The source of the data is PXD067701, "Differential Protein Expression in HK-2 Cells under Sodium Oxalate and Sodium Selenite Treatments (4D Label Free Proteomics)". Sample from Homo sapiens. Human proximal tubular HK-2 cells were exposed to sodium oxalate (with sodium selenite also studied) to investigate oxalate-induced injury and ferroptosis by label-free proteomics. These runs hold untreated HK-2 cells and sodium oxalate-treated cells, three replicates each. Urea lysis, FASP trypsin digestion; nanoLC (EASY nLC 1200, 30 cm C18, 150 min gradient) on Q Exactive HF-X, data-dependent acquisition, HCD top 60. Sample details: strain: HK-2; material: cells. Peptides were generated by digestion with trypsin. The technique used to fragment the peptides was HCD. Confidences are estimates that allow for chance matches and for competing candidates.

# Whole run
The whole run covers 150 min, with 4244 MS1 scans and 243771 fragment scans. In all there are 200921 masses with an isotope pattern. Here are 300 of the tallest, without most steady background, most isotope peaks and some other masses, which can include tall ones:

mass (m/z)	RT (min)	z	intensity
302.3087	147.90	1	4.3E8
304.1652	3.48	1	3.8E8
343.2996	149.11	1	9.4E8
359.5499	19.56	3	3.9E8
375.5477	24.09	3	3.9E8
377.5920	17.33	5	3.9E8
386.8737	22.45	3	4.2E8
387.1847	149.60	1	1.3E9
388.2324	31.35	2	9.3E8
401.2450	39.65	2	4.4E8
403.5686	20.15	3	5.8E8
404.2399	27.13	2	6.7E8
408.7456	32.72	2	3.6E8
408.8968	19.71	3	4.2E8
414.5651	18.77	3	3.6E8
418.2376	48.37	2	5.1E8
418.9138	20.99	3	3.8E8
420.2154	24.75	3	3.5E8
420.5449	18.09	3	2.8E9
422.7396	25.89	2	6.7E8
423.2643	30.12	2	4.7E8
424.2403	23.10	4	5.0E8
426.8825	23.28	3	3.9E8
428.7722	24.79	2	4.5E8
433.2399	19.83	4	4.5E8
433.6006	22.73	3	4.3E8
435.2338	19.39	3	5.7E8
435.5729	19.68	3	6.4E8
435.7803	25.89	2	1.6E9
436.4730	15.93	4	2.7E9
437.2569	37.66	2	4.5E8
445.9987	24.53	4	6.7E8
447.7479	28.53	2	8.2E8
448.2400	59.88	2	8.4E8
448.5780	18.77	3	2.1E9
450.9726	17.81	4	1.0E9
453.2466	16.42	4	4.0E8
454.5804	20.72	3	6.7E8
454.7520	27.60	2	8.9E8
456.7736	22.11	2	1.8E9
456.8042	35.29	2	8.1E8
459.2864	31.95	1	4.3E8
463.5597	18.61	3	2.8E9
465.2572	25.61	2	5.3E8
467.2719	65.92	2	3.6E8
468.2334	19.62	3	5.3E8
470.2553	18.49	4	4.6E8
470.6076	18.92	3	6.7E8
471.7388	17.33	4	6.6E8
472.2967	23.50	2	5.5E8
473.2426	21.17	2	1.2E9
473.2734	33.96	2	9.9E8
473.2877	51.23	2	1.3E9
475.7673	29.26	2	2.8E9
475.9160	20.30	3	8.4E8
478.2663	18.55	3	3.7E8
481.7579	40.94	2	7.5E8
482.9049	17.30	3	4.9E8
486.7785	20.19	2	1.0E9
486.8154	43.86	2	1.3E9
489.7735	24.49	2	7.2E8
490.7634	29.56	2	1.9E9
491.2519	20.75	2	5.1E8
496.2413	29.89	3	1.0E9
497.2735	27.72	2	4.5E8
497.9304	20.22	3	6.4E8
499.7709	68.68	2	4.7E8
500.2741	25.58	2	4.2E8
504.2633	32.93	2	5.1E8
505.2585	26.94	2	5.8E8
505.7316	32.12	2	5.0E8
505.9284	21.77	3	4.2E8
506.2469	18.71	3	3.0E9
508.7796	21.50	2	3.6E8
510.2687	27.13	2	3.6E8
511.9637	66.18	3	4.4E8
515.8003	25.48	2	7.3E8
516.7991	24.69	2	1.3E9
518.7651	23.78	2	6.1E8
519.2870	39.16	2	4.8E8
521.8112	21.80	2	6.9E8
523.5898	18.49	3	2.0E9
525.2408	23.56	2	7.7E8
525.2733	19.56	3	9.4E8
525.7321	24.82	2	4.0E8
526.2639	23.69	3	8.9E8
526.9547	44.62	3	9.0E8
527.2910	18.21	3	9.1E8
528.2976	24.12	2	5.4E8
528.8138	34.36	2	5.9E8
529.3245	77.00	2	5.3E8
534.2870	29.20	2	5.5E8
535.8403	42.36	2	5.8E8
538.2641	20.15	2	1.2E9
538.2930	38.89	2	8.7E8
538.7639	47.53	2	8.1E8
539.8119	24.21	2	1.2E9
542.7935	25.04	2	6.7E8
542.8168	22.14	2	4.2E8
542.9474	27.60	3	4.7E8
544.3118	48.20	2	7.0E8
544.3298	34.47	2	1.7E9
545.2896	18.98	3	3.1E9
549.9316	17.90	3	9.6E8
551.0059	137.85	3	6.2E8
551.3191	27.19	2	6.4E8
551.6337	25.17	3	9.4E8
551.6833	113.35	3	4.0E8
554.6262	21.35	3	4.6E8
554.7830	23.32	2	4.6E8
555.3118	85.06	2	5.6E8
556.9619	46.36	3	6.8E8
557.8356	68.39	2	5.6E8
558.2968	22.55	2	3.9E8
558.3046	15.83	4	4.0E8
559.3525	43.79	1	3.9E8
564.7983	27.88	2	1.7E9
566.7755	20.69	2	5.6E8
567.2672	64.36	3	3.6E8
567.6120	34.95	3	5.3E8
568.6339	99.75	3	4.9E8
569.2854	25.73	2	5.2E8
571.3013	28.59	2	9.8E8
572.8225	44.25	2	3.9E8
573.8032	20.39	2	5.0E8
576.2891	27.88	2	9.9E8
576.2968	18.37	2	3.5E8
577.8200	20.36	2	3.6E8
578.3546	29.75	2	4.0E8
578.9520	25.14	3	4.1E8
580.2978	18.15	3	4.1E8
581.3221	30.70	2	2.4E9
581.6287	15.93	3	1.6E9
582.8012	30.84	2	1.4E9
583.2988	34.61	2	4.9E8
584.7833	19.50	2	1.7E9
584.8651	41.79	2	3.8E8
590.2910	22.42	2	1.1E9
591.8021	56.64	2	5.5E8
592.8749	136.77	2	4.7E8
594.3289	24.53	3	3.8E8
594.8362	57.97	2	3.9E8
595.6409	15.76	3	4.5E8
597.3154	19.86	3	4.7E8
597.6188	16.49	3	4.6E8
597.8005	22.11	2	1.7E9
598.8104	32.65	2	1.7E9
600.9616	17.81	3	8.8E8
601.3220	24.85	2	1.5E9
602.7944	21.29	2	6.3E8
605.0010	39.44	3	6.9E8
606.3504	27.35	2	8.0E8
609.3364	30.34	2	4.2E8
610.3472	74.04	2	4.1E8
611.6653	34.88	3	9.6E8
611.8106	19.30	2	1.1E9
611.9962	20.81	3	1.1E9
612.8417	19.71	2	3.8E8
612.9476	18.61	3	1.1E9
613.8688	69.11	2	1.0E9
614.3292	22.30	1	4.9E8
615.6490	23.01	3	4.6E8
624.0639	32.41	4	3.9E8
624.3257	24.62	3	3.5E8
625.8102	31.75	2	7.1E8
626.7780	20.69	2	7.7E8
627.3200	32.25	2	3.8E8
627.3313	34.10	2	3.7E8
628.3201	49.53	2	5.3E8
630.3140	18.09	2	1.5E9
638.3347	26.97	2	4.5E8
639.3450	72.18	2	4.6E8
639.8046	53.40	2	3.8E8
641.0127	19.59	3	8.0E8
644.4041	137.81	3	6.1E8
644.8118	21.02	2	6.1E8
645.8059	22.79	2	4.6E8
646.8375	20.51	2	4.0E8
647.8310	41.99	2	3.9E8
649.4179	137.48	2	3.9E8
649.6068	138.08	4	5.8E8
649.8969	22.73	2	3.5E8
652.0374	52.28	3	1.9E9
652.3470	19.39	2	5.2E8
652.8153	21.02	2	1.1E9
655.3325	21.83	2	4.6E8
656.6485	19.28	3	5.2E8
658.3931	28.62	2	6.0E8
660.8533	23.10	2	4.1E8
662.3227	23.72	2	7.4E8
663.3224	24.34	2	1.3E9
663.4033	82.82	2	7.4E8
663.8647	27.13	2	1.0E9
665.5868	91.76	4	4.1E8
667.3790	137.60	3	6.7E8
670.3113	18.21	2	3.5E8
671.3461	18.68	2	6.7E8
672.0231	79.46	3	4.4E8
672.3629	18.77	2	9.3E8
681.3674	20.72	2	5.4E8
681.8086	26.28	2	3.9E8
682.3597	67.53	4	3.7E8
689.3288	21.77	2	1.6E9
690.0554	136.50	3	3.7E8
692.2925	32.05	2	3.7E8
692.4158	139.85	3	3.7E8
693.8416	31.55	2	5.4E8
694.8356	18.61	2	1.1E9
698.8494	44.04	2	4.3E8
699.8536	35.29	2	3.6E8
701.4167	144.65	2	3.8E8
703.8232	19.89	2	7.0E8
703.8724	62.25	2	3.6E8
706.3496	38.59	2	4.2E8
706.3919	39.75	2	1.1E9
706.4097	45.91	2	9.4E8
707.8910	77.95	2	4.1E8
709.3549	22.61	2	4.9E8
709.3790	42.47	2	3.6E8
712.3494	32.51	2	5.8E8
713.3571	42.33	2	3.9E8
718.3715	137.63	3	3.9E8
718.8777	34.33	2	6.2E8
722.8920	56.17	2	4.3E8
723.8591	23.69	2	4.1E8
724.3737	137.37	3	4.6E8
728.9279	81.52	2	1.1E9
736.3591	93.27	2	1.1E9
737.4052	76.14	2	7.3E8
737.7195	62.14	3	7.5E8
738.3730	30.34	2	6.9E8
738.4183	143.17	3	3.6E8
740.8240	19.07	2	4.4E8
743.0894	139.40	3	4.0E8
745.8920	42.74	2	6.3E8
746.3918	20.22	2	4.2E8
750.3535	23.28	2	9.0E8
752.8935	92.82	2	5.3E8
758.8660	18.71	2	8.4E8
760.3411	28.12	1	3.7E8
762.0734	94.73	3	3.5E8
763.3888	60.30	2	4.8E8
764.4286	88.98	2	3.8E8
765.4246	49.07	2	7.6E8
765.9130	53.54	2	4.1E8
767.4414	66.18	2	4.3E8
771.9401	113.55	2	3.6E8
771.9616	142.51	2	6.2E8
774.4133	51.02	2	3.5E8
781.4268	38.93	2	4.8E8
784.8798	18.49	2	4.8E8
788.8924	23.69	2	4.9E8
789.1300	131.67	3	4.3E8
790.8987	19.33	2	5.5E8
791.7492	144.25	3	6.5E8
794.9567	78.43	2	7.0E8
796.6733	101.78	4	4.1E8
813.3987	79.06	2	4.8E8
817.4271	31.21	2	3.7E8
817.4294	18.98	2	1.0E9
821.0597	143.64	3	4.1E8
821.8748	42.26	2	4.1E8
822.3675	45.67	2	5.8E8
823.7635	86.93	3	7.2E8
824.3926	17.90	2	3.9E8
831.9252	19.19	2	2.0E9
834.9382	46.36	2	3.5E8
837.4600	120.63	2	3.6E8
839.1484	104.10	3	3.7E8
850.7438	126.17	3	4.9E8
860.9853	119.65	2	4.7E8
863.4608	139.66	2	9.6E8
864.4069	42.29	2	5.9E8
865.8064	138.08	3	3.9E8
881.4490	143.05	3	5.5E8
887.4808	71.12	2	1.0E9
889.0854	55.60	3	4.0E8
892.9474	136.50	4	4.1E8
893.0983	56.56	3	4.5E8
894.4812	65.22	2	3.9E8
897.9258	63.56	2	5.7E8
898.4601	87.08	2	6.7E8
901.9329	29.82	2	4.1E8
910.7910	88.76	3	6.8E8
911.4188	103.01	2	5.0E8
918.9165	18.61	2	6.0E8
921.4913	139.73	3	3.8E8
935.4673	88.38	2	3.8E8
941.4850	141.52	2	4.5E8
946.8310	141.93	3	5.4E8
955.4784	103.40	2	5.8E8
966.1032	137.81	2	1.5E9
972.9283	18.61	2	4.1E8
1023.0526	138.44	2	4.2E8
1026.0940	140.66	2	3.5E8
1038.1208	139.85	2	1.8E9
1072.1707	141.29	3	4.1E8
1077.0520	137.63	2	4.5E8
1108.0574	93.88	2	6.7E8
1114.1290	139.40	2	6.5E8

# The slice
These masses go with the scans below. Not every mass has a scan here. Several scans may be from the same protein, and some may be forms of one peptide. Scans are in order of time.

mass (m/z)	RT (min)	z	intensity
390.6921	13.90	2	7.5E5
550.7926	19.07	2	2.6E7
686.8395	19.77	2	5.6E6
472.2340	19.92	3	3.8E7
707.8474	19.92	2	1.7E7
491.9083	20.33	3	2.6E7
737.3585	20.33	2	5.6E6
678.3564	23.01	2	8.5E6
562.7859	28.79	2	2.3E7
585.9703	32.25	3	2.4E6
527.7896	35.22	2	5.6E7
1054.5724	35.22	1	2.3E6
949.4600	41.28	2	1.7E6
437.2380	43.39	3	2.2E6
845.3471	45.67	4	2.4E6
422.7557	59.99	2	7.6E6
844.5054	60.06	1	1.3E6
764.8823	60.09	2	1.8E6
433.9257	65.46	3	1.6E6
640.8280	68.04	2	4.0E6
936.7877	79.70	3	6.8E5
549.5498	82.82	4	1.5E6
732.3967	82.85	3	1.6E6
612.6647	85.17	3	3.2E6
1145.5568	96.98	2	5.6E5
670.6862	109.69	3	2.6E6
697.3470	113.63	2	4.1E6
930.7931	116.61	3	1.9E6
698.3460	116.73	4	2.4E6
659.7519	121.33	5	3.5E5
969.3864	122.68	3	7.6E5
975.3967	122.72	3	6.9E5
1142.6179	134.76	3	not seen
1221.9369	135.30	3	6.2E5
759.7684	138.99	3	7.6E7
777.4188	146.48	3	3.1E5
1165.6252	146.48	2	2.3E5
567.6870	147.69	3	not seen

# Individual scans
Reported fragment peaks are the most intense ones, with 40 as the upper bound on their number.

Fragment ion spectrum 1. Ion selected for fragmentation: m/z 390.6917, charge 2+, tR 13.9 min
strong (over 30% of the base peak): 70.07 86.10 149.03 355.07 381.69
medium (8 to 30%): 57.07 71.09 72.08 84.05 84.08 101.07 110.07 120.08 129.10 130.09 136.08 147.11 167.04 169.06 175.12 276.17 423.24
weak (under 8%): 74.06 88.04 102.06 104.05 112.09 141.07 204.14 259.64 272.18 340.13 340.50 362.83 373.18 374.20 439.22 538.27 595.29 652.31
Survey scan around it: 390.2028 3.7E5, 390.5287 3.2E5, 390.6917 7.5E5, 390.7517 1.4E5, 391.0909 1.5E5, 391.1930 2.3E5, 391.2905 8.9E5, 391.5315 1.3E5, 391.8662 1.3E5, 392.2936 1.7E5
Annotated peaks: prec-H2O^2+ (381.69); y1 (175.12); Imm-F (120.08); Imm-Q-NH3 (84.05); y3 (423.24); a1 (101.07); y2 (276.17); b2-NH3 (169.06); y5 (595.29); Imm-D (88.04); Imm-R-NH3 (112.09); y4 (538.27); Imm-T (74.06); y6 (652.31); b4-H2O (340.13)
Match: QGGDFTR, probability 99%

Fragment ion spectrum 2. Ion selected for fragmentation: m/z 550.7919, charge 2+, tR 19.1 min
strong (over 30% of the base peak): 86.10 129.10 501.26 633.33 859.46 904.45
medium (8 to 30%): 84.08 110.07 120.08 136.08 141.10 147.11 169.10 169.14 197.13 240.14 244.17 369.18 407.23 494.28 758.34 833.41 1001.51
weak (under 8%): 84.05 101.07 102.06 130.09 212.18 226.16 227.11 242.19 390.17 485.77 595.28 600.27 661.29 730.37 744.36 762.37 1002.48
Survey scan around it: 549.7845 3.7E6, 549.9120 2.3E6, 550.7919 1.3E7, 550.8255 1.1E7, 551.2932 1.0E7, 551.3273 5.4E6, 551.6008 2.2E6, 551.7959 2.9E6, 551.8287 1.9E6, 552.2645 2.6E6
Annotated peaks: y1-H2O (129.10); y9^2+ (501.26); y8 (904.45); y5 (633.33); y7 (833.41); y2 (244.17); internal PA (169.10); Imm-Y (136.08); internal PA-CO (141.10); Imm-K-NH3 (84.08); y1 (147.11); a2 (169.14); internal PAAE (369.18); b2 (197.13); internal PAA (240.14); y9 (1001.51); y3 (407.23); internal PEY (390.17); y6 (762.37); Imm-E-H2O (84.05); Imm-E (102.06); y1-NH3 (130.09); y6-H2O (744.36); y2-H2O (226.16); internal EP (227.11)
Match: VPAAEPEYPK, probability 99%

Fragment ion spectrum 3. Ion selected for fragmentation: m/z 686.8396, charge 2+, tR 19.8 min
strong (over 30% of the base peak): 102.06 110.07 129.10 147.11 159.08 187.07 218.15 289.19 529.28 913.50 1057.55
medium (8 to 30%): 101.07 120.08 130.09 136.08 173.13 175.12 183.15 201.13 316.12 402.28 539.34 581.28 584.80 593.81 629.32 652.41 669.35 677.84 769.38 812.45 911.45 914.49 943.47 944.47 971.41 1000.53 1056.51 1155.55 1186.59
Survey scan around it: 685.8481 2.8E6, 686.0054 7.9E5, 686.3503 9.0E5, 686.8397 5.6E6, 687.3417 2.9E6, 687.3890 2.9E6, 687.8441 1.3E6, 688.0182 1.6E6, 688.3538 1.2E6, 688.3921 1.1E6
Annotated peaks: b2 (187.07); y10 (1057.55); a2 (159.08); y1-H2O (129.10); y1 (147.11); y10^2+ (529.28); Imm-E (102.06); Imm-H (110.07); y8 (913.50); y2 (218.15); y3 (289.19); y5 (539.34); y7 (812.45); y11-H2O^2+ (584.80); y9 (1000.53); y4 (402.28); y11^2+ (593.81); y1-NH3 (130.09); b3 (316.12); prec-H2O^2+ (677.84); y11 (1186.59); y12^2+ (629.32); y2-NH3 (201.13); b9 (971.41)
Match: DAEGSTC[Carbamidomethyl]LHLAAK, probability 99%

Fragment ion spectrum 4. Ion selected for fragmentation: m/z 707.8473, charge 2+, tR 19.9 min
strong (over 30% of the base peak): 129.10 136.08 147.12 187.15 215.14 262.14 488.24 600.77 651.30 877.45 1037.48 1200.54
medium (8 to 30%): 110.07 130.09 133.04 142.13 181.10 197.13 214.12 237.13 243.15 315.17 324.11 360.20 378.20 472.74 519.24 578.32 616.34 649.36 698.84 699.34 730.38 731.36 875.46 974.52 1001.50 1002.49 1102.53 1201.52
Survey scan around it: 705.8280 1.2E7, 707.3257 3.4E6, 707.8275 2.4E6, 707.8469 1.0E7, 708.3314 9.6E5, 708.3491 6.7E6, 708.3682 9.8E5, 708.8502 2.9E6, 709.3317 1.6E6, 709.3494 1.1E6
Annotated peaks: Imm-Y (136.08); y4 (488.24); y8 (1037.48); y9^2+ (600.77); y7 (877.45); y9 (1200.54); a2 (187.15); y2 (262.14); y10^2+ (651.30); b2 (215.14); y1 (147.12); y1-H2O (129.10); y8^2+ (519.24); y6 (730.38); y5 (616.34); internal YC[Carbamidomethyl] (324.11); b3-H2O (360.20); b3 (378.20); y1-NH3 (130.09); Imm-C(cam) (133.04); prec-NH3^2+ (699.34); b2-H2O (197.13); prec-H2O^2+ (698.84); internal NK (243.15)
Match: LTYC[Carbamidomethyl]FNKPEDK, probability 99%

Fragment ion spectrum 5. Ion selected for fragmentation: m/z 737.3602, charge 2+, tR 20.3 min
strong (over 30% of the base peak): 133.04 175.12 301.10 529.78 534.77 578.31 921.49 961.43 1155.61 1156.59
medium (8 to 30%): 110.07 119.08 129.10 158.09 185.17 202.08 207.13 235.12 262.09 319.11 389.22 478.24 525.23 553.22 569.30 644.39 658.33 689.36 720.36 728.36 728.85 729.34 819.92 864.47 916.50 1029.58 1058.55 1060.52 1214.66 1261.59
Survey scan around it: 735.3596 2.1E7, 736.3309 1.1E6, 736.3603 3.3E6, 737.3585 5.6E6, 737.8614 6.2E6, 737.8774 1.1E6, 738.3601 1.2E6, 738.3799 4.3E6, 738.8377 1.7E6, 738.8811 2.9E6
Annotated peaks: y9 (921.49); y10^2+ (529.78); y11 (1155.61); y11^2+ (578.31); Imm-C(cam) (133.04); y1 (175.12); b3-H2O (301.10); internal PH (235.12); prec-NH3^2+ (728.85); y10 (1058.55); prec-H2O^2+ (728.36); y8 (864.47); Imm-H (110.07); internal TC[Carbamidomethyl] (262.09); internal PH-CO (207.13); y11-H2O^2+ (569.30); y12^2+ (658.33); y6 (644.39); b3 (319.11); b5 (553.22); y1-NH3 (158.09); a5 (525.23)
Match: GTC[Carbamidomethyl]PHGGYGLGLER, probability 90%

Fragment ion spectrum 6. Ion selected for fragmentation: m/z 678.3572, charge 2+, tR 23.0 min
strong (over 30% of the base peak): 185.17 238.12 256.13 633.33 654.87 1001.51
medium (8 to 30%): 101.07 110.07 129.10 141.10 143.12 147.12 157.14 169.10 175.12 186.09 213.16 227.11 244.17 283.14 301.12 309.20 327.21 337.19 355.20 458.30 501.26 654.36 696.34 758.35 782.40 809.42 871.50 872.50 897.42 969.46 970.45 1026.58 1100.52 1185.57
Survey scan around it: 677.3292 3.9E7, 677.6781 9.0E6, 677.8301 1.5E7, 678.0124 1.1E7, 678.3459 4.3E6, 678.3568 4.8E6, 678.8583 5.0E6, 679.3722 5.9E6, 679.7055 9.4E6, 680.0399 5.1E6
Against scan 2, this peptide measures about 255.13 Da heavier. Recurring here: that scan's y1, y2, y5, y9 and y9^2+.
Annotated peaks: y9 (1001.51); b3-H2O (238.12); b3 (256.13); y5 (633.33); a4 (327.21); b4-H2O (337.19); b2 (169.10); a2 (141.10); b4 (355.20); y9^2+ (501.26); y1-H2O (129.10); y2 (244.17); y1 (147.12)
Match: APSVPAAEPEYPK, probability 99%

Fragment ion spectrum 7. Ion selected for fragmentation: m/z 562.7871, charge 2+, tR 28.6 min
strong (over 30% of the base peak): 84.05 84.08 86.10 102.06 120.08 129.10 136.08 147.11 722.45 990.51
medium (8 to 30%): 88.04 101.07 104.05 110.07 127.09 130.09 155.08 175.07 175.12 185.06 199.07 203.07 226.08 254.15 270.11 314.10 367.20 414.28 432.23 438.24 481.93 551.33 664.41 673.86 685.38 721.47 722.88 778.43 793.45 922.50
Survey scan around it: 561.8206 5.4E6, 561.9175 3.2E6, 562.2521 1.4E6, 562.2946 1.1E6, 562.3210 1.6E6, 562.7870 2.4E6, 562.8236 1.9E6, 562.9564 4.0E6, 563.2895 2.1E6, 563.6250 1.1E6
Annotated peaks: Imm-L/I (86.10); y1-H2O (129.10); Imm-Y (136.08); Imm-K-NH3 (84.08); Imm-E-H2O (84.05); Imm-E (102.06); y1 (147.11); y7 (793.45); a2 (175.07); y5 (551.33); y4 (438.24); y6 (664.41); b2 (203.07); b3-H2O (314.10); y1-NH3 (130.09); y3 (367.20); y8 (922.50); a1 (88.04); b2-H2O (185.06)
Match: DSEEILAGYK, probability 99%

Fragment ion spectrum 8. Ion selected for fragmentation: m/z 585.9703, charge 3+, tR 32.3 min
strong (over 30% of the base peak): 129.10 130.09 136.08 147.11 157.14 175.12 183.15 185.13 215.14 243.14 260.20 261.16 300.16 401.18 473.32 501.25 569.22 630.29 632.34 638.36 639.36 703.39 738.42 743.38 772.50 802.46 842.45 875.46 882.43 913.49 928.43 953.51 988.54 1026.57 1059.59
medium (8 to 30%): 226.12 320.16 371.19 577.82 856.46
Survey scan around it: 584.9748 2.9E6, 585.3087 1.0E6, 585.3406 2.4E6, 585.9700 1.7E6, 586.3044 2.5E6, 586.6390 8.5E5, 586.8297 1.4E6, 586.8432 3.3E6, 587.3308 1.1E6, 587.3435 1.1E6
Annotated peaks: Imm-Y (136.08); y5 (743.38); y4 (630.29); y1 (175.12); internal TTP (300.16); y3 (501.25); b8-H2O (882.43); y6 (856.46)
Match: AYHTQTTPLIEYYR, probability 90%

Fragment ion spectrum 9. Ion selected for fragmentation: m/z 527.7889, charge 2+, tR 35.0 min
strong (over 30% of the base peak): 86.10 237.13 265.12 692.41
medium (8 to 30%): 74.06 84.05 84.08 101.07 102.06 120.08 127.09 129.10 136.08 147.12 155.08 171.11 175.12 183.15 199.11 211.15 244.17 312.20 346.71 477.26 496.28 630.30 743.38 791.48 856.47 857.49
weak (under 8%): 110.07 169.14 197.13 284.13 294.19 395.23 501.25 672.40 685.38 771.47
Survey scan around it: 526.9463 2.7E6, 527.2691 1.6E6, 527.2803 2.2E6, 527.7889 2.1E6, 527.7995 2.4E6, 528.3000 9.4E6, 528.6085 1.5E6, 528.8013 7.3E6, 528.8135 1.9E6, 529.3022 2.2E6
Against scan 8, this peptide measures about 701.33 Da lighter. The peaks in common include that scan's y1, y3, y4, y5 and y6.
Annotated peaks: Imm-L/I (86.10); y5 (743.38); y4 (630.30); y6 (856.47); a2 (171.11); y7^2+ (477.26); Imm-Y (136.08); b2 (199.11); a1 (74.06); Imm-E (102.06); b3 (312.20); Imm-E-H2O (84.05); y1 (175.12); y3 (501.25); b3-H2O (294.19)
Match: TPLIEYYR, probability 99%

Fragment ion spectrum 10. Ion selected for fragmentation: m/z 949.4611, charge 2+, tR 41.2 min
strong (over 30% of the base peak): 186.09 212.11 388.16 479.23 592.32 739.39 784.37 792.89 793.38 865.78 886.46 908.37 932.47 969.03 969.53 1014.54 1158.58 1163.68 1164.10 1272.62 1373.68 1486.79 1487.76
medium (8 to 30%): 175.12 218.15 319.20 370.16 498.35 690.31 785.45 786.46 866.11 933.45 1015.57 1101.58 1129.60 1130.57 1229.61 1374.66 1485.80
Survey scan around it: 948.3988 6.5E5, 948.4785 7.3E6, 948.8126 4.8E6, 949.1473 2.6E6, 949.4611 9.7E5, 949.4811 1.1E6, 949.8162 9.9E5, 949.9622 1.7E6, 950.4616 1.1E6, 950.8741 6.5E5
Annotated peaks: y4 (479.23); y10 (1158.58); y11 (1272.62); y7 (886.46); y5 (592.32); y14-NH3^2+ (784.37); y6 (739.39); y12 (1373.68); y14^2+ (792.89); b2 (186.09); y3 (319.20); y2 (218.15)
Match: ANAGPNTNGSQFFIC[Carbamidomethyl]TAK, probability 99%

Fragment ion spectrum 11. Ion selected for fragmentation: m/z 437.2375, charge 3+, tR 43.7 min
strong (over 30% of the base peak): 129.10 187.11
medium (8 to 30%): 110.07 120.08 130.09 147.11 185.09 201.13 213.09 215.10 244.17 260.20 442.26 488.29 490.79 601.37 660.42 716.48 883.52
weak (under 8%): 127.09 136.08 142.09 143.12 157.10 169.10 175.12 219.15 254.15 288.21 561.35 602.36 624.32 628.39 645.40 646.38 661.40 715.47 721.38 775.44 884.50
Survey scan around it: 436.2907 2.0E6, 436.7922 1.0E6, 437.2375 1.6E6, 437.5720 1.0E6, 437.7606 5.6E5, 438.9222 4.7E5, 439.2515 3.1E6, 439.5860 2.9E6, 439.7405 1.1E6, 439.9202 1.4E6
Annotated peaks: a2 (187.11); y1-H2O (129.10); y8^2+ (490.79); Imm-F (120.08); internal DP-CO (185.09); y1 (147.11); b2 (215.10); y7 (883.52); y1-NH3 (130.09); Imm-H (110.07); internal DP (213.09); y2 (260.20); y7^2+ (442.26); internal PEHFI (624.32); internal PPEHFI (721.38)
Match: DVDPPEHFILK, probability 99%

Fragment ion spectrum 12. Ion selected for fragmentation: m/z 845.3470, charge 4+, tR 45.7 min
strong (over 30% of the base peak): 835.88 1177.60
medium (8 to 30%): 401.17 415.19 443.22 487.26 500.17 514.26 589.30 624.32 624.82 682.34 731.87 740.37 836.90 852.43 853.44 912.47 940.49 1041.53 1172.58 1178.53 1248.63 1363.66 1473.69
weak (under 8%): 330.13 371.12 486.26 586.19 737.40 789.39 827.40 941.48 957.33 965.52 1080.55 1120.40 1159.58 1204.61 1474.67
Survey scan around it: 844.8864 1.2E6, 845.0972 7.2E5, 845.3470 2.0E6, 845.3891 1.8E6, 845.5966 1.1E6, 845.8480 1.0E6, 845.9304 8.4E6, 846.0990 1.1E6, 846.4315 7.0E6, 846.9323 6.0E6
Annotated peaks: y8 (912.47); b8 (957.33); b4 (586.19)
Match: HQC[Carbamidomethyl]C[Carbamidomethyl]PGC[Carbamidomethyl]GYFC[Carbamidomethyl]TAGNFMEC[Carbamidomethyl]QPESSISHR as its M+1 isotope, probability 45%

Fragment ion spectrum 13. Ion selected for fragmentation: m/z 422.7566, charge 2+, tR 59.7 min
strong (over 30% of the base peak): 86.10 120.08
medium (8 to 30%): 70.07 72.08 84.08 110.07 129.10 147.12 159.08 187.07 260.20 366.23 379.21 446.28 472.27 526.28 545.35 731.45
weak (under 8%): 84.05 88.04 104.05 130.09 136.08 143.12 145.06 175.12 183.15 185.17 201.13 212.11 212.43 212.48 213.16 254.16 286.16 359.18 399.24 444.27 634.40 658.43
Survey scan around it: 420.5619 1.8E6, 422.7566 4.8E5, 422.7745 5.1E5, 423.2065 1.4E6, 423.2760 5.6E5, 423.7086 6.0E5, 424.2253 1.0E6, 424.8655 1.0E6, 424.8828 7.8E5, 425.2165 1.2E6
Annotated peaks: Imm-L/I (86.10); a2 (159.08); Imm-V (72.08); y1 (147.12); y1-H2O (129.10); y4 (545.35); y2 (260.20); Imm-K-NH3 (84.08); b2 (187.07); y3 (446.28); y5 (658.43); y1-NH3 (130.09); a1 (88.04); internal VW (286.16); internal IV-CO (185.17); internal IV (213.16)
Match: DAIVWLK, probability 99%

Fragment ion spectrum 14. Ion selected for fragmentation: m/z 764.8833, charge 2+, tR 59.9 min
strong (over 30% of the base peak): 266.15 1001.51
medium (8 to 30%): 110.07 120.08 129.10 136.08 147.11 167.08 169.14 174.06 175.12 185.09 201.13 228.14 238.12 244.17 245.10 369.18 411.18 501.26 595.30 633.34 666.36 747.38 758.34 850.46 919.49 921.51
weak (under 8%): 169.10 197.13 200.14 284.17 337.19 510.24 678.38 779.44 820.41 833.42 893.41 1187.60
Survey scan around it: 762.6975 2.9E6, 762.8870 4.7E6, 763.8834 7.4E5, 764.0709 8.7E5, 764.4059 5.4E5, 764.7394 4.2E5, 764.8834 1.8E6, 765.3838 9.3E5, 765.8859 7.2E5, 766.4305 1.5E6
Relative to scan 6, this peptide measures about 173.05 Da heavier. Recurring here: scan 6's y1, y2, y5, y9 and y9^2+.
Annotated peaks: y9 (1001.51); internal PSV-H2O (266.15); internal PS-H2O (167.08); y5 (633.34); b4-H2O (411.18); Imm-Y (136.08); y9^2+ (501.26); y1-H2O (129.10); internal PS (185.09); y2 (244.17); internal VP-CO (169.14); internal PAAE (369.18); y1 (147.11); b1 (174.06); b2 (245.10); b5-H2O (510.24); internal VP (197.13); internal AP (169.10); internal PSV (284.17); y7 (833.42); y11 (1187.60)
Match: [Acetyl]-MAPSVPAAEPEYPK, probability 99%

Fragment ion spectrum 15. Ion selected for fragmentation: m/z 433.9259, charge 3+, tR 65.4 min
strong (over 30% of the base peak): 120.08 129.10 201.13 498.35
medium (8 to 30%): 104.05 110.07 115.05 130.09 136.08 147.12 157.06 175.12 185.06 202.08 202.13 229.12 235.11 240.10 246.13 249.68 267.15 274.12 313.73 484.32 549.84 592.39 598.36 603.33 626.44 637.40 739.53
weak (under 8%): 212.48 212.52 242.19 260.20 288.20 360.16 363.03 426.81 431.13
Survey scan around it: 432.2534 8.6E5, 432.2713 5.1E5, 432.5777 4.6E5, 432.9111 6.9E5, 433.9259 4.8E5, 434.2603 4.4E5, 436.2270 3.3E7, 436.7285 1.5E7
Annotated peaks: y4 (498.35); y5 (626.44); b2 (202.08); y6 (739.53); y1 (175.12); y4^2+ (249.68); y10-NH3^2+ (598.36); Imm-M (104.05); b2-NH3 (185.06); y8^2+ (484.32); y9^2+ (549.84); y5^2+ (313.73); internal MDI (360.16); b4-NH3 (431.13); y7^2+ (426.81); y2 (288.20)
Match: SNMDILKPILR, probability 99%

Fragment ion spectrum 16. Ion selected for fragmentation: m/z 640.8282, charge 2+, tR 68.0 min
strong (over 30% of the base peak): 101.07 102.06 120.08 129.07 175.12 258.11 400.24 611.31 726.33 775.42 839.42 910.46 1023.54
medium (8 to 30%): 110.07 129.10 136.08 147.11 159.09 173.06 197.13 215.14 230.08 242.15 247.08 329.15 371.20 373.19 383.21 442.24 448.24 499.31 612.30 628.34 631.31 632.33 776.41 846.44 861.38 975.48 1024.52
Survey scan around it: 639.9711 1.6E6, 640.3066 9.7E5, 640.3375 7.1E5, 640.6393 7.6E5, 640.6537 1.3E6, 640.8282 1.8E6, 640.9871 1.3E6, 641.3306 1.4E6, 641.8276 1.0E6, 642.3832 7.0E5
Annotated peaks: y7 (910.46); y6 (839.42); b2 (129.07); y5 (726.33); b3 (258.11); Imm-E (102.06); y4 (611.31); a2 (101.07); y8 (1023.54); y1 (175.12); b4 (371.20); b5 (442.24); Imm-Y (136.08); y3 (448.24)
Match: GAELALDYLC[Carbamidomethyl]R, probability 99%

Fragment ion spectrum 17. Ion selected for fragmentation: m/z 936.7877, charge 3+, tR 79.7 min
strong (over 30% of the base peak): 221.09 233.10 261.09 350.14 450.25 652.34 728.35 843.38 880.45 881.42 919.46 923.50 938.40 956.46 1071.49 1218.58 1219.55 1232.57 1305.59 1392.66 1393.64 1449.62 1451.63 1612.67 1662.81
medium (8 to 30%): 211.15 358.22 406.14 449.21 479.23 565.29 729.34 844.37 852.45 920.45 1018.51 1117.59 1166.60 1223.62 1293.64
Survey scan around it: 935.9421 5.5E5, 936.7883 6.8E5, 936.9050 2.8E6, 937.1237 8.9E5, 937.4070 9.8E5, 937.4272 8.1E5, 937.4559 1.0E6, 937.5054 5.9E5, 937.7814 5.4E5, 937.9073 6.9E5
Annotated peaks: no ion series assigned
Match: no reliable match

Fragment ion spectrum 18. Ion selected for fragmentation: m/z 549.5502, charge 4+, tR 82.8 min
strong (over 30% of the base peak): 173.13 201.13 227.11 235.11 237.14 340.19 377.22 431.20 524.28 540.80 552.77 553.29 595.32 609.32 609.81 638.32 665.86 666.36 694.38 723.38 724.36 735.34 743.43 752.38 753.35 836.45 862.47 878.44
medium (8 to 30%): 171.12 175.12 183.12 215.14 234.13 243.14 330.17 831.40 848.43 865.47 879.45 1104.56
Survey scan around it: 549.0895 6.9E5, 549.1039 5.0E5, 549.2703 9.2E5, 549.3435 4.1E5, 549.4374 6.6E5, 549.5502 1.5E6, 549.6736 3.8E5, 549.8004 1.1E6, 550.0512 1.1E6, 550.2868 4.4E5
Annotated peaks: b11^2+ (609.32); y3 (377.22); b10^2+ (552.77); y6 (752.38); b8 (878.44); y5 (638.32); y4 (524.28); y6-NH3 (735.34); b15^2+ (836.45); b12^2+ isotope (666.36); b8-NH3^2+ (431.20); b12^2+ (665.86); internal IPE (340.19); y1 (175.12); y7-NH3 (848.43); y7 (865.47); b10 (1104.56)
Match: GKDPTEHIPEIILNNFTTR, probability 99%

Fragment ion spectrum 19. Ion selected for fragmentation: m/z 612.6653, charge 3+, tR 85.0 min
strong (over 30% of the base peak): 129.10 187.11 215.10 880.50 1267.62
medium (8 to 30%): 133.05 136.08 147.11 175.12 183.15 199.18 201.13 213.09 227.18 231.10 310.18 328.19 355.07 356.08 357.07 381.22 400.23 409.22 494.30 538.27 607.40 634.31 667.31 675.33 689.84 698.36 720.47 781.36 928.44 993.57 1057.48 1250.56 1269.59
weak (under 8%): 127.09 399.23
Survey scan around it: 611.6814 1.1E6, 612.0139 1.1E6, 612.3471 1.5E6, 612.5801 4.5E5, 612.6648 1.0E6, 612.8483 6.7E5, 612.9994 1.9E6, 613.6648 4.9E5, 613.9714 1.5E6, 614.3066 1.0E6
Annotated peaks: y7 (880.50); b11-H2O (1267.62); b12-H2O^2+ (698.36); y6-H2O^2+ (381.22); y1 (175.12); y8 (993.57)
Match: GLIEDEWITIDKFTR, probability 60%

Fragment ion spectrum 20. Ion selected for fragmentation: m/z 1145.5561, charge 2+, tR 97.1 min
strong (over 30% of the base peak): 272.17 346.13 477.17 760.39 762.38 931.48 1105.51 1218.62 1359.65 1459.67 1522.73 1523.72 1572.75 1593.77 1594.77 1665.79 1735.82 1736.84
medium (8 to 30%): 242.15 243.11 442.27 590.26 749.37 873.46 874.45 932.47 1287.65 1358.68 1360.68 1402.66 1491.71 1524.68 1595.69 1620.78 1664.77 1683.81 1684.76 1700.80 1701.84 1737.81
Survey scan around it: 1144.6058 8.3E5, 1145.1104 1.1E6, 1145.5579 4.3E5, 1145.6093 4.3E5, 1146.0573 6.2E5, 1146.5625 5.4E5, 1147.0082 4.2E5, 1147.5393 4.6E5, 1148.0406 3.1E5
Annotated peaks: y13 (1459.67); y14 (1572.75); y8 (931.48); b3 (346.13); y2 (272.17); b4 (477.17); y15-NH3 (1683.81); y15 (1700.80); y12 (1402.66); y11 (1287.65)
Match: SEEMIQLGDQEVSELC[Carbamidomethyl]GLPR, probability 90%

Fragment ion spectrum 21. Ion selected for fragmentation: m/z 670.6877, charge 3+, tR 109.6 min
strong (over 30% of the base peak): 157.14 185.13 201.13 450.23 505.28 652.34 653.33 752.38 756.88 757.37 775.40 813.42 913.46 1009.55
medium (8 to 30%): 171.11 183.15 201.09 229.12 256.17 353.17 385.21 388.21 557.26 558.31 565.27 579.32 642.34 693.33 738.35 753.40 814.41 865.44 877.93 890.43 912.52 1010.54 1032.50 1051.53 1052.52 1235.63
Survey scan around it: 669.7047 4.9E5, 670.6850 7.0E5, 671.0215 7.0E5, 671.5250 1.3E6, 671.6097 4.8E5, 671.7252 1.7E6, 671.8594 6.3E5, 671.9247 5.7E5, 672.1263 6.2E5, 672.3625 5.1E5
Annotated peaks: y6 (752.38); y7 (865.44); b9 (1032.50); b6 (693.33)
Match: DPTEHIPEIILNNFTTR, probability 55%

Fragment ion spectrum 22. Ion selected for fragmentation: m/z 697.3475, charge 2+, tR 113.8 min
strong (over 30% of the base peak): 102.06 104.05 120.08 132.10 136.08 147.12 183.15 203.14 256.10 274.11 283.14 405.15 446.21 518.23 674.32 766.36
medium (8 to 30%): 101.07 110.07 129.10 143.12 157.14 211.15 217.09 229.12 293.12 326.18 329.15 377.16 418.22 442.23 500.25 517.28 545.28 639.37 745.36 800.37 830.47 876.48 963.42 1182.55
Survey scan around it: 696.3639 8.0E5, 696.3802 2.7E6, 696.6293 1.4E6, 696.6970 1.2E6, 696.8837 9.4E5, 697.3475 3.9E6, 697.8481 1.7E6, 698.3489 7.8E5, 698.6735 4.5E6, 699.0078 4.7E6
Annotated peaks: Imm-Y (136.08); y1 (132.10); b3 (274.11); y2 (203.14); internal LP-CO (183.15); b4 (405.15); internal PANY (446.21); b3-H2O (256.10); Imm-M (104.05); Imm-E (102.06); b5 (518.23); internal PAN (283.14); internal PANYV (545.28); internal VE (229.12); b8 (800.37); b2 (217.09); internal LP (211.15)
Match: DTGMLPANYVEAI, probability 99%

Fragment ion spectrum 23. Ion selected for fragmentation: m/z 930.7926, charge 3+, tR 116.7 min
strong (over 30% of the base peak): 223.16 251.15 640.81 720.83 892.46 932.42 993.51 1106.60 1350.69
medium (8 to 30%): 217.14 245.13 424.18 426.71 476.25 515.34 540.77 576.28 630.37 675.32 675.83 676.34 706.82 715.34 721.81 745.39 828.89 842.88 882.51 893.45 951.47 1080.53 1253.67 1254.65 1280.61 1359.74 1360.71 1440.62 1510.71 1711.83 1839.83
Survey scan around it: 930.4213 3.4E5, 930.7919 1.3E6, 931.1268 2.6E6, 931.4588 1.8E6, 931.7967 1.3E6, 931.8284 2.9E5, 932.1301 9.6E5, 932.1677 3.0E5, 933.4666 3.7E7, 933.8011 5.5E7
Annotated peaks: y8 (993.51); y11 (1350.69); b2 (251.15); y9 (1106.60); b12^2+ (720.83); y7 (892.46); a2 (223.16); b11^2+ (640.81); b7^2+ (426.71); b9^2+ (540.77); b11 (1280.61); b12 (1440.62); y5 (630.37); b10^2+ (576.28); y10 (1253.67); y6 (745.39); y4 (515.34); b8 (951.47); internal PF-CO (217.14); internal PF (245.13); b14^2+ (842.88); b6 (715.34); b8^2+ (476.25); b9 (1080.53)
Match: HLAEYTHVEAEC[Carbamidomethyl]PFLTFDDLLNR, probability 99%

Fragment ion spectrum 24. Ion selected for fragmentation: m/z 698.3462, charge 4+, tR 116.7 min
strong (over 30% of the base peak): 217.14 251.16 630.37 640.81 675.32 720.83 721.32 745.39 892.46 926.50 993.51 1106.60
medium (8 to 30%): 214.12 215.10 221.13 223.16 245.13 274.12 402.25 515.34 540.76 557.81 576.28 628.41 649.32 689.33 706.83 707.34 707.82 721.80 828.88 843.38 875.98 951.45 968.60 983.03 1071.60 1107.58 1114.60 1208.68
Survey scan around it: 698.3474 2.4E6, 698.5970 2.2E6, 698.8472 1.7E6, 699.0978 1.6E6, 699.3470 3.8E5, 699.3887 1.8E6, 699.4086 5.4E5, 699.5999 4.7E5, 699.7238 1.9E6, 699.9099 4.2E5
The same neutral mass as scan 23, at another charge and at about the same time. Recurring here: scan 23's b11^2+, b12^2+, y4, y5, y6, y7, y8 and y9.
Annotated peaks: b12^2+ (720.83); y8 (993.51); b11^2+ (640.81); y7 (892.46); y6 (745.39); y9 (1106.60); y5 (630.37); b2 (251.16); y4 (515.34); b10^2+ (576.28); b9^2+ (540.76); a2 (223.16); y3 (402.25)
Match: HLAEYTHVEAEC[Carbamidomethyl]PFLTFDDLLNR, probability 99%

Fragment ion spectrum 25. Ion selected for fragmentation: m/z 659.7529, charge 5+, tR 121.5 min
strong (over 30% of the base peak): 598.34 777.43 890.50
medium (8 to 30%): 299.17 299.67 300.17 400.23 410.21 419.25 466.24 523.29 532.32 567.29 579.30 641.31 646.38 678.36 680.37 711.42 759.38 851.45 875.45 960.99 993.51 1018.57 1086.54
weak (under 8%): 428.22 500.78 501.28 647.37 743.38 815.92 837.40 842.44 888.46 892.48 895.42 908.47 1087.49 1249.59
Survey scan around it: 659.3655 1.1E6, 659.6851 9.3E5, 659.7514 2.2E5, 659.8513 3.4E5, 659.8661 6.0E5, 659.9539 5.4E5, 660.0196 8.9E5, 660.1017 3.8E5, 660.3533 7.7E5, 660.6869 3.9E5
Annotated peaks: y7 (777.43); b16^2+ (960.99); y6 (678.36)
Match: MLLELSEEHKEHLAFLPQVDSAVVAEFGR, probability 60%

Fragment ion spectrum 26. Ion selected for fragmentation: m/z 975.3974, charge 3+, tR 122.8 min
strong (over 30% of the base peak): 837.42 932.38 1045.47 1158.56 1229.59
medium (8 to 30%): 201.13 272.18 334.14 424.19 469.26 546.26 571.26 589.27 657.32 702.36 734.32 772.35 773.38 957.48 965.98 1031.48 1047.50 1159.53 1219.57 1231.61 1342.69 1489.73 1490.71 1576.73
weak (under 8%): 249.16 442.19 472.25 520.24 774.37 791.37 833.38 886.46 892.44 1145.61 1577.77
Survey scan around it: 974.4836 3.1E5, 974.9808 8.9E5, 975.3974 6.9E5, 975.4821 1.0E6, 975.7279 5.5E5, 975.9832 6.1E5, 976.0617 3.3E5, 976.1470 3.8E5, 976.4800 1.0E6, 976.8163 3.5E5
Annotated peaks: y6 (734.32); y2 (272.18); y7 (833.38)
Match: EC[Carbamidomethyl]M[Oxidation]LC[Carbamidomethyl]LGALWDEC[Carbamidomethyl]C[Carbamidomethyl]DC[Carbamidomethyl]VGMC[Carbamidomethyl]NPR as its M+2 isotope, probability 35%

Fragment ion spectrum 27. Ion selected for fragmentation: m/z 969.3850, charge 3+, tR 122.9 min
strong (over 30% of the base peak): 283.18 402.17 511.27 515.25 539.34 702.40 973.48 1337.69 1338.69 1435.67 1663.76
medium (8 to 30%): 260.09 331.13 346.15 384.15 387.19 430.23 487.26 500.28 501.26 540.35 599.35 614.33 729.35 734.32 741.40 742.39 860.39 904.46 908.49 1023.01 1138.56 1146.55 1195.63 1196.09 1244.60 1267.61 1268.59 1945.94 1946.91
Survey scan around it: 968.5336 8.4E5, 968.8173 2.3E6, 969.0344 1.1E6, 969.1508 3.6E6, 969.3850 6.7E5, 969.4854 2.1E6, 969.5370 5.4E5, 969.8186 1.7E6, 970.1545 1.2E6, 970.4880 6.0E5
Annotated peaks: y6 (734.32)
Match: EC[Carbamidomethyl]MLC[Carbamidomethyl]LGALWDEC[Carbamidomethyl]C[Carbamidomethyl]DC[Carbamidomethyl]VGMC[Carbamidomethyl]NPR, probability 60%

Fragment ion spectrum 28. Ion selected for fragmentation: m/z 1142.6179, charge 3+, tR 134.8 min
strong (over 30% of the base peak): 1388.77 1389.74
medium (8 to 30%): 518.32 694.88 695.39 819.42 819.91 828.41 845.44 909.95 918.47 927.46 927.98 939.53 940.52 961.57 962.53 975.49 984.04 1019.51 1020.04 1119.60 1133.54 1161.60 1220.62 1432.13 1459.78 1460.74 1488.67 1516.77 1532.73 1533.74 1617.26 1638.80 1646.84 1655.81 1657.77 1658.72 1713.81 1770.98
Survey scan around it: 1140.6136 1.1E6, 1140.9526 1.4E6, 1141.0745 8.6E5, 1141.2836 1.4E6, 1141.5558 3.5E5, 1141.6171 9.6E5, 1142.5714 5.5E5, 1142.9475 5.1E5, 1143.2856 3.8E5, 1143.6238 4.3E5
Annotated peaks: y14 (1388.77); b14^2+ (828.41); b14 (1655.81); b18^2+ (1019.51); y15 (1459.78); b8-NH3 (962.53); b16-H2O^2+ (918.47); y11 (1119.60); b14-NH3^2+ (819.91); b14-NH3 (1638.80); y18 (1770.98); internal PIHLSF (695.39); y14^2+ (694.88); b16^2+ (927.46); b17-NH3^2+ (975.49); b14-H2O^2+ (819.42)
Match: QRPIHLSFDIDAFDPTLAPATGTPVVGGLTYR, probability 60%

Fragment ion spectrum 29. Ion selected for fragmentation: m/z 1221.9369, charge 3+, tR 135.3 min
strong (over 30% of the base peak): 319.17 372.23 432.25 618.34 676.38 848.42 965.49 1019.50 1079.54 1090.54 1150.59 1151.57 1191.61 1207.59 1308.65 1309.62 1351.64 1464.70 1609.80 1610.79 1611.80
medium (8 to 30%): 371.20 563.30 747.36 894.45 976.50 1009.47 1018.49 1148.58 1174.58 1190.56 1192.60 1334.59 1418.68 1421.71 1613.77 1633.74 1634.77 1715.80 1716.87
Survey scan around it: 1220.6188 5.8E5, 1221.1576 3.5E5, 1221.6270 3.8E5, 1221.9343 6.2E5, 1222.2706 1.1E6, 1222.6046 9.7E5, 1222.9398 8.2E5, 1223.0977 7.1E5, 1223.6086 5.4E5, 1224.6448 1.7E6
Annotated peaks: b12 (1150.59); y13 (1611.80); b13 (1207.59); y11 (1351.64); y7 (848.42); y5 (618.34); b11 (1079.54); y3 (319.17); b10 (965.49); y10 (1191.61); y8 (1019.50); y4 (432.25); b7 (676.38); y12 (1464.70); y9 (1090.54); y6 (747.36); b21-NH3^2+ (1018.49); y11-NH3 (1334.59); b6 (563.30); b9 (894.45); b15 (1418.68); b13-NH3 (1190.56); y10-NH3 (1174.58)
Match: HTGPGILSMANAGPNTNGSQFFIC[Carbamidomethyl]TAK[Carbamyl]TEWLDGK, probability 90%

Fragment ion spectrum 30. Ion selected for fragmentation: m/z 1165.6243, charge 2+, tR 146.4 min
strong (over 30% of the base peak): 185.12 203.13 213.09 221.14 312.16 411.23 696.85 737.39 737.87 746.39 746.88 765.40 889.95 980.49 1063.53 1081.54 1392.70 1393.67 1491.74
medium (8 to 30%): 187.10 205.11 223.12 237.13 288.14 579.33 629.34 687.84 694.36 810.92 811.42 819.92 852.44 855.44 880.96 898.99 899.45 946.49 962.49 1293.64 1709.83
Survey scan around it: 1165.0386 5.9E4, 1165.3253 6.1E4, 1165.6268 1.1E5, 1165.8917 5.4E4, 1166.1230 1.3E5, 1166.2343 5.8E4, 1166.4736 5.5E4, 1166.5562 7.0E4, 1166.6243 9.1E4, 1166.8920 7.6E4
Annotated peaks: b11 (1081.54); b15^2+ (746.39); b18-H2O^2+ (889.95); b15 (1491.74); internal PDV (312.16); b14^2+ (696.85); b14 (1392.70); internal PDVV (411.23); b15-H2O^2+ (737.39); b15-NH3^2+ (737.87); b10 (980.49); b8 (765.40); b11-H2O (1063.53); internal PD (213.09); b16^2+ (819.92); b17^2+ (855.44); b16-H2O^2+ isotope (811.42); b6 (579.33); b14-H2O^2+ (687.84); b7 (694.36); b9 (852.44); b10-H2O (962.49); y2 (237.13); b19-H2O^2+ (946.49); b16-H2O^2+ (810.92); internal PDVVFA (629.34); b13 (1293.64)
Match: GIHSAIDASQTPDVVFASILAAF, probability 99%

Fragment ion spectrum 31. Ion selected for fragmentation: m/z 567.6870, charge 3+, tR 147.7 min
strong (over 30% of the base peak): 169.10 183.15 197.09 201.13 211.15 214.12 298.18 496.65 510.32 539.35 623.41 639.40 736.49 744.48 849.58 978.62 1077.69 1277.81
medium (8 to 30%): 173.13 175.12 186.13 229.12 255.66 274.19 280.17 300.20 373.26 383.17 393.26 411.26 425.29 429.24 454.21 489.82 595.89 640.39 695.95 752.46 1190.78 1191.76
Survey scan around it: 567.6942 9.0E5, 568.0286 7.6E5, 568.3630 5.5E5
Annotated peaks: y10^2+ (639.40); y7 (849.58); y10 (1277.81); y11^2+ (695.95); y7^2+ (425.29)
Match: YFIEWIIILILHK, probability 90%

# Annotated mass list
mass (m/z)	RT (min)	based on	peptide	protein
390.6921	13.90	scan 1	QGGDFTR	PPIA (or a close relative)
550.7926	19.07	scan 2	VPAAEPEYPK	AK2
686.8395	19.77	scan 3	DAEGSTC[Carbamidomethyl]LHLAAK	EHMT1
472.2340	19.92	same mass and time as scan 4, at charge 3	LTYC[Carbamidomethyl]FNKPEDK	RPS27A
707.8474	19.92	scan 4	LTYC[Carbamidomethyl]FNKPEDK	RPS27A
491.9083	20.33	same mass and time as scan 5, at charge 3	GTC[Carbamidomethyl]PHGGYGLGLER	NARS1
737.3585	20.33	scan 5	GTC[Carbamidomethyl]PHGGYGLGLER	NARS1
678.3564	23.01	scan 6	APSVPAAEPEYPK	AK2
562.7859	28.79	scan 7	DSEEILAGYK	NARS1
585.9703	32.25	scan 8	AYHTQTTPLIEYYR	AK2
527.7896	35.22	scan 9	TPLIEYYR	AK2
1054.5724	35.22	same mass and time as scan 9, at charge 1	TPLIEYYR	AK2
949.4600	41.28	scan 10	ANAGPNTNGSQFFIC[Carbamidomethyl]TAK	PPIA (or a close relative)
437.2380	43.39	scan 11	DVDPPEHFILK	ARG2
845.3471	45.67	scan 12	HQC[Carbamidomethyl]C[Carbamidomethyl]PGC[Carbamidomethyl]GYFC[Carbamidomethyl]TAGNFMEC[Carbamidomethyl]QPESSISHR as its M+1 isotope (only a guess)	EHMT1, if the peptide is right
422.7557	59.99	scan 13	DAIVWLK	NARS1
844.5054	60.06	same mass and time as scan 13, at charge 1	DAIVWLK	NARS1
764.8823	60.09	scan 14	[Acetyl]-MAPSVPAAEPEYPK	AK2
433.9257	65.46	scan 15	SNMDILKPILR	ABCA1
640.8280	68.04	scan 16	GAELALDYLC[Carbamidomethyl]R	CHLSN
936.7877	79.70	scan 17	not assigned	-
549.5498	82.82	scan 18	GKDPTEHIPEIILNNFTTR	RPF1
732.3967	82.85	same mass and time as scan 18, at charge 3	GKDPTEHIPEIILNNFTTR	RPF1
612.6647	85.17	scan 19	GLIEDEWITIDKFTR (uncertain)	TARBP1, if the peptide is right
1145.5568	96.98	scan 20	SEEMIQLGDQEVSELC[Carbamidomethyl]GLPR	ABCA1
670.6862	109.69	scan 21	DPTEHIPEIILNNFTTR (uncertain)	RPF1, if the peptide is right
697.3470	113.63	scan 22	DTGMLPANYVEAI	LASP1
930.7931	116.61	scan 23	HLAEYTHVEAEC[Carbamidomethyl]PFLTFDDLLNR	NARS1
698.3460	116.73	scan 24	HLAEYTHVEAEC[Carbamidomethyl]PFLTFDDLLNR	NARS1
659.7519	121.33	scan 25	MLLELSEEHKEHLAFLPQVDSAVVAEFGR (uncertain)	COMMD2, if the peptide is right
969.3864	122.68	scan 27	EC[Carbamidomethyl]MLC[Carbamidomethyl]LGALWDEC[Carbamidomethyl]C[Carbamidomethyl]DC[Carbamidomethyl]VGMC[Carbamidomethyl]NPR (uncertain)	TWSG1, if the peptide is right
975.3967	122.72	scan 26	EC[Carbamidomethyl]M[Oxidation]LC[Carbamidomethyl]LGALWDEC[Carbamidomethyl]C[Carbamidomethyl]DC[Carbamidomethyl]VGMC[Carbamidomethyl]NPR as its M+2 isotope (only a guess)	TWSG1, if the peptide is right
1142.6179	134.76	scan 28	QRPIHLSFDIDAFDPTLAPATGTPVVGGLTYR (uncertain)	ARG2, if the peptide is right
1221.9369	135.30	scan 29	HTGPGILSMANAGPNTNGSQFFIC[Carbamidomethyl]TAK[Carbamyl]TEWLDGK	PPIA
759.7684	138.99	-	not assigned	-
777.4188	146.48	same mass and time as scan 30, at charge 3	GIHSAIDASQTPDVVFASILAAF	AK2
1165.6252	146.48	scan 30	GIHSAIDASQTPDVVFASILAAF	AK2
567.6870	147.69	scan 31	YFIEWIIILILHK	TARBP1

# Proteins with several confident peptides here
- Scans 1, 10 and 29: 3 peptides of Peptidyl-prolyl cis-trans isomerase A (PPIA, P62937). These scans cover residues 63-69 and 92-125 of its 165 residues. 2 of the peptides could also come from a close relative.
- Scans 2, 6, 8, 9, 14 and 30: 6 peptides of Adenylate kinase 2, mitochondrial (AK2, P54819). These scans cover residues 1-14, 189-202 and 205-227 of its 239 residues.
- Scans 5, 7, 13, 23 and 24: 4 peptides of Asparagine--tRNA ligase, cytoplasmic (NARS1, O43776). These scans cover residues 331-353, 395-401, 481-490 and 509-522 of its 548 residues.
- Scans 15 and 20: 2 peptides of Phospholipid-transporting ATPase ABCA1 (ABCA1, O95477). These scans cover residues 200-219 and 231-241 of its 2261 residues.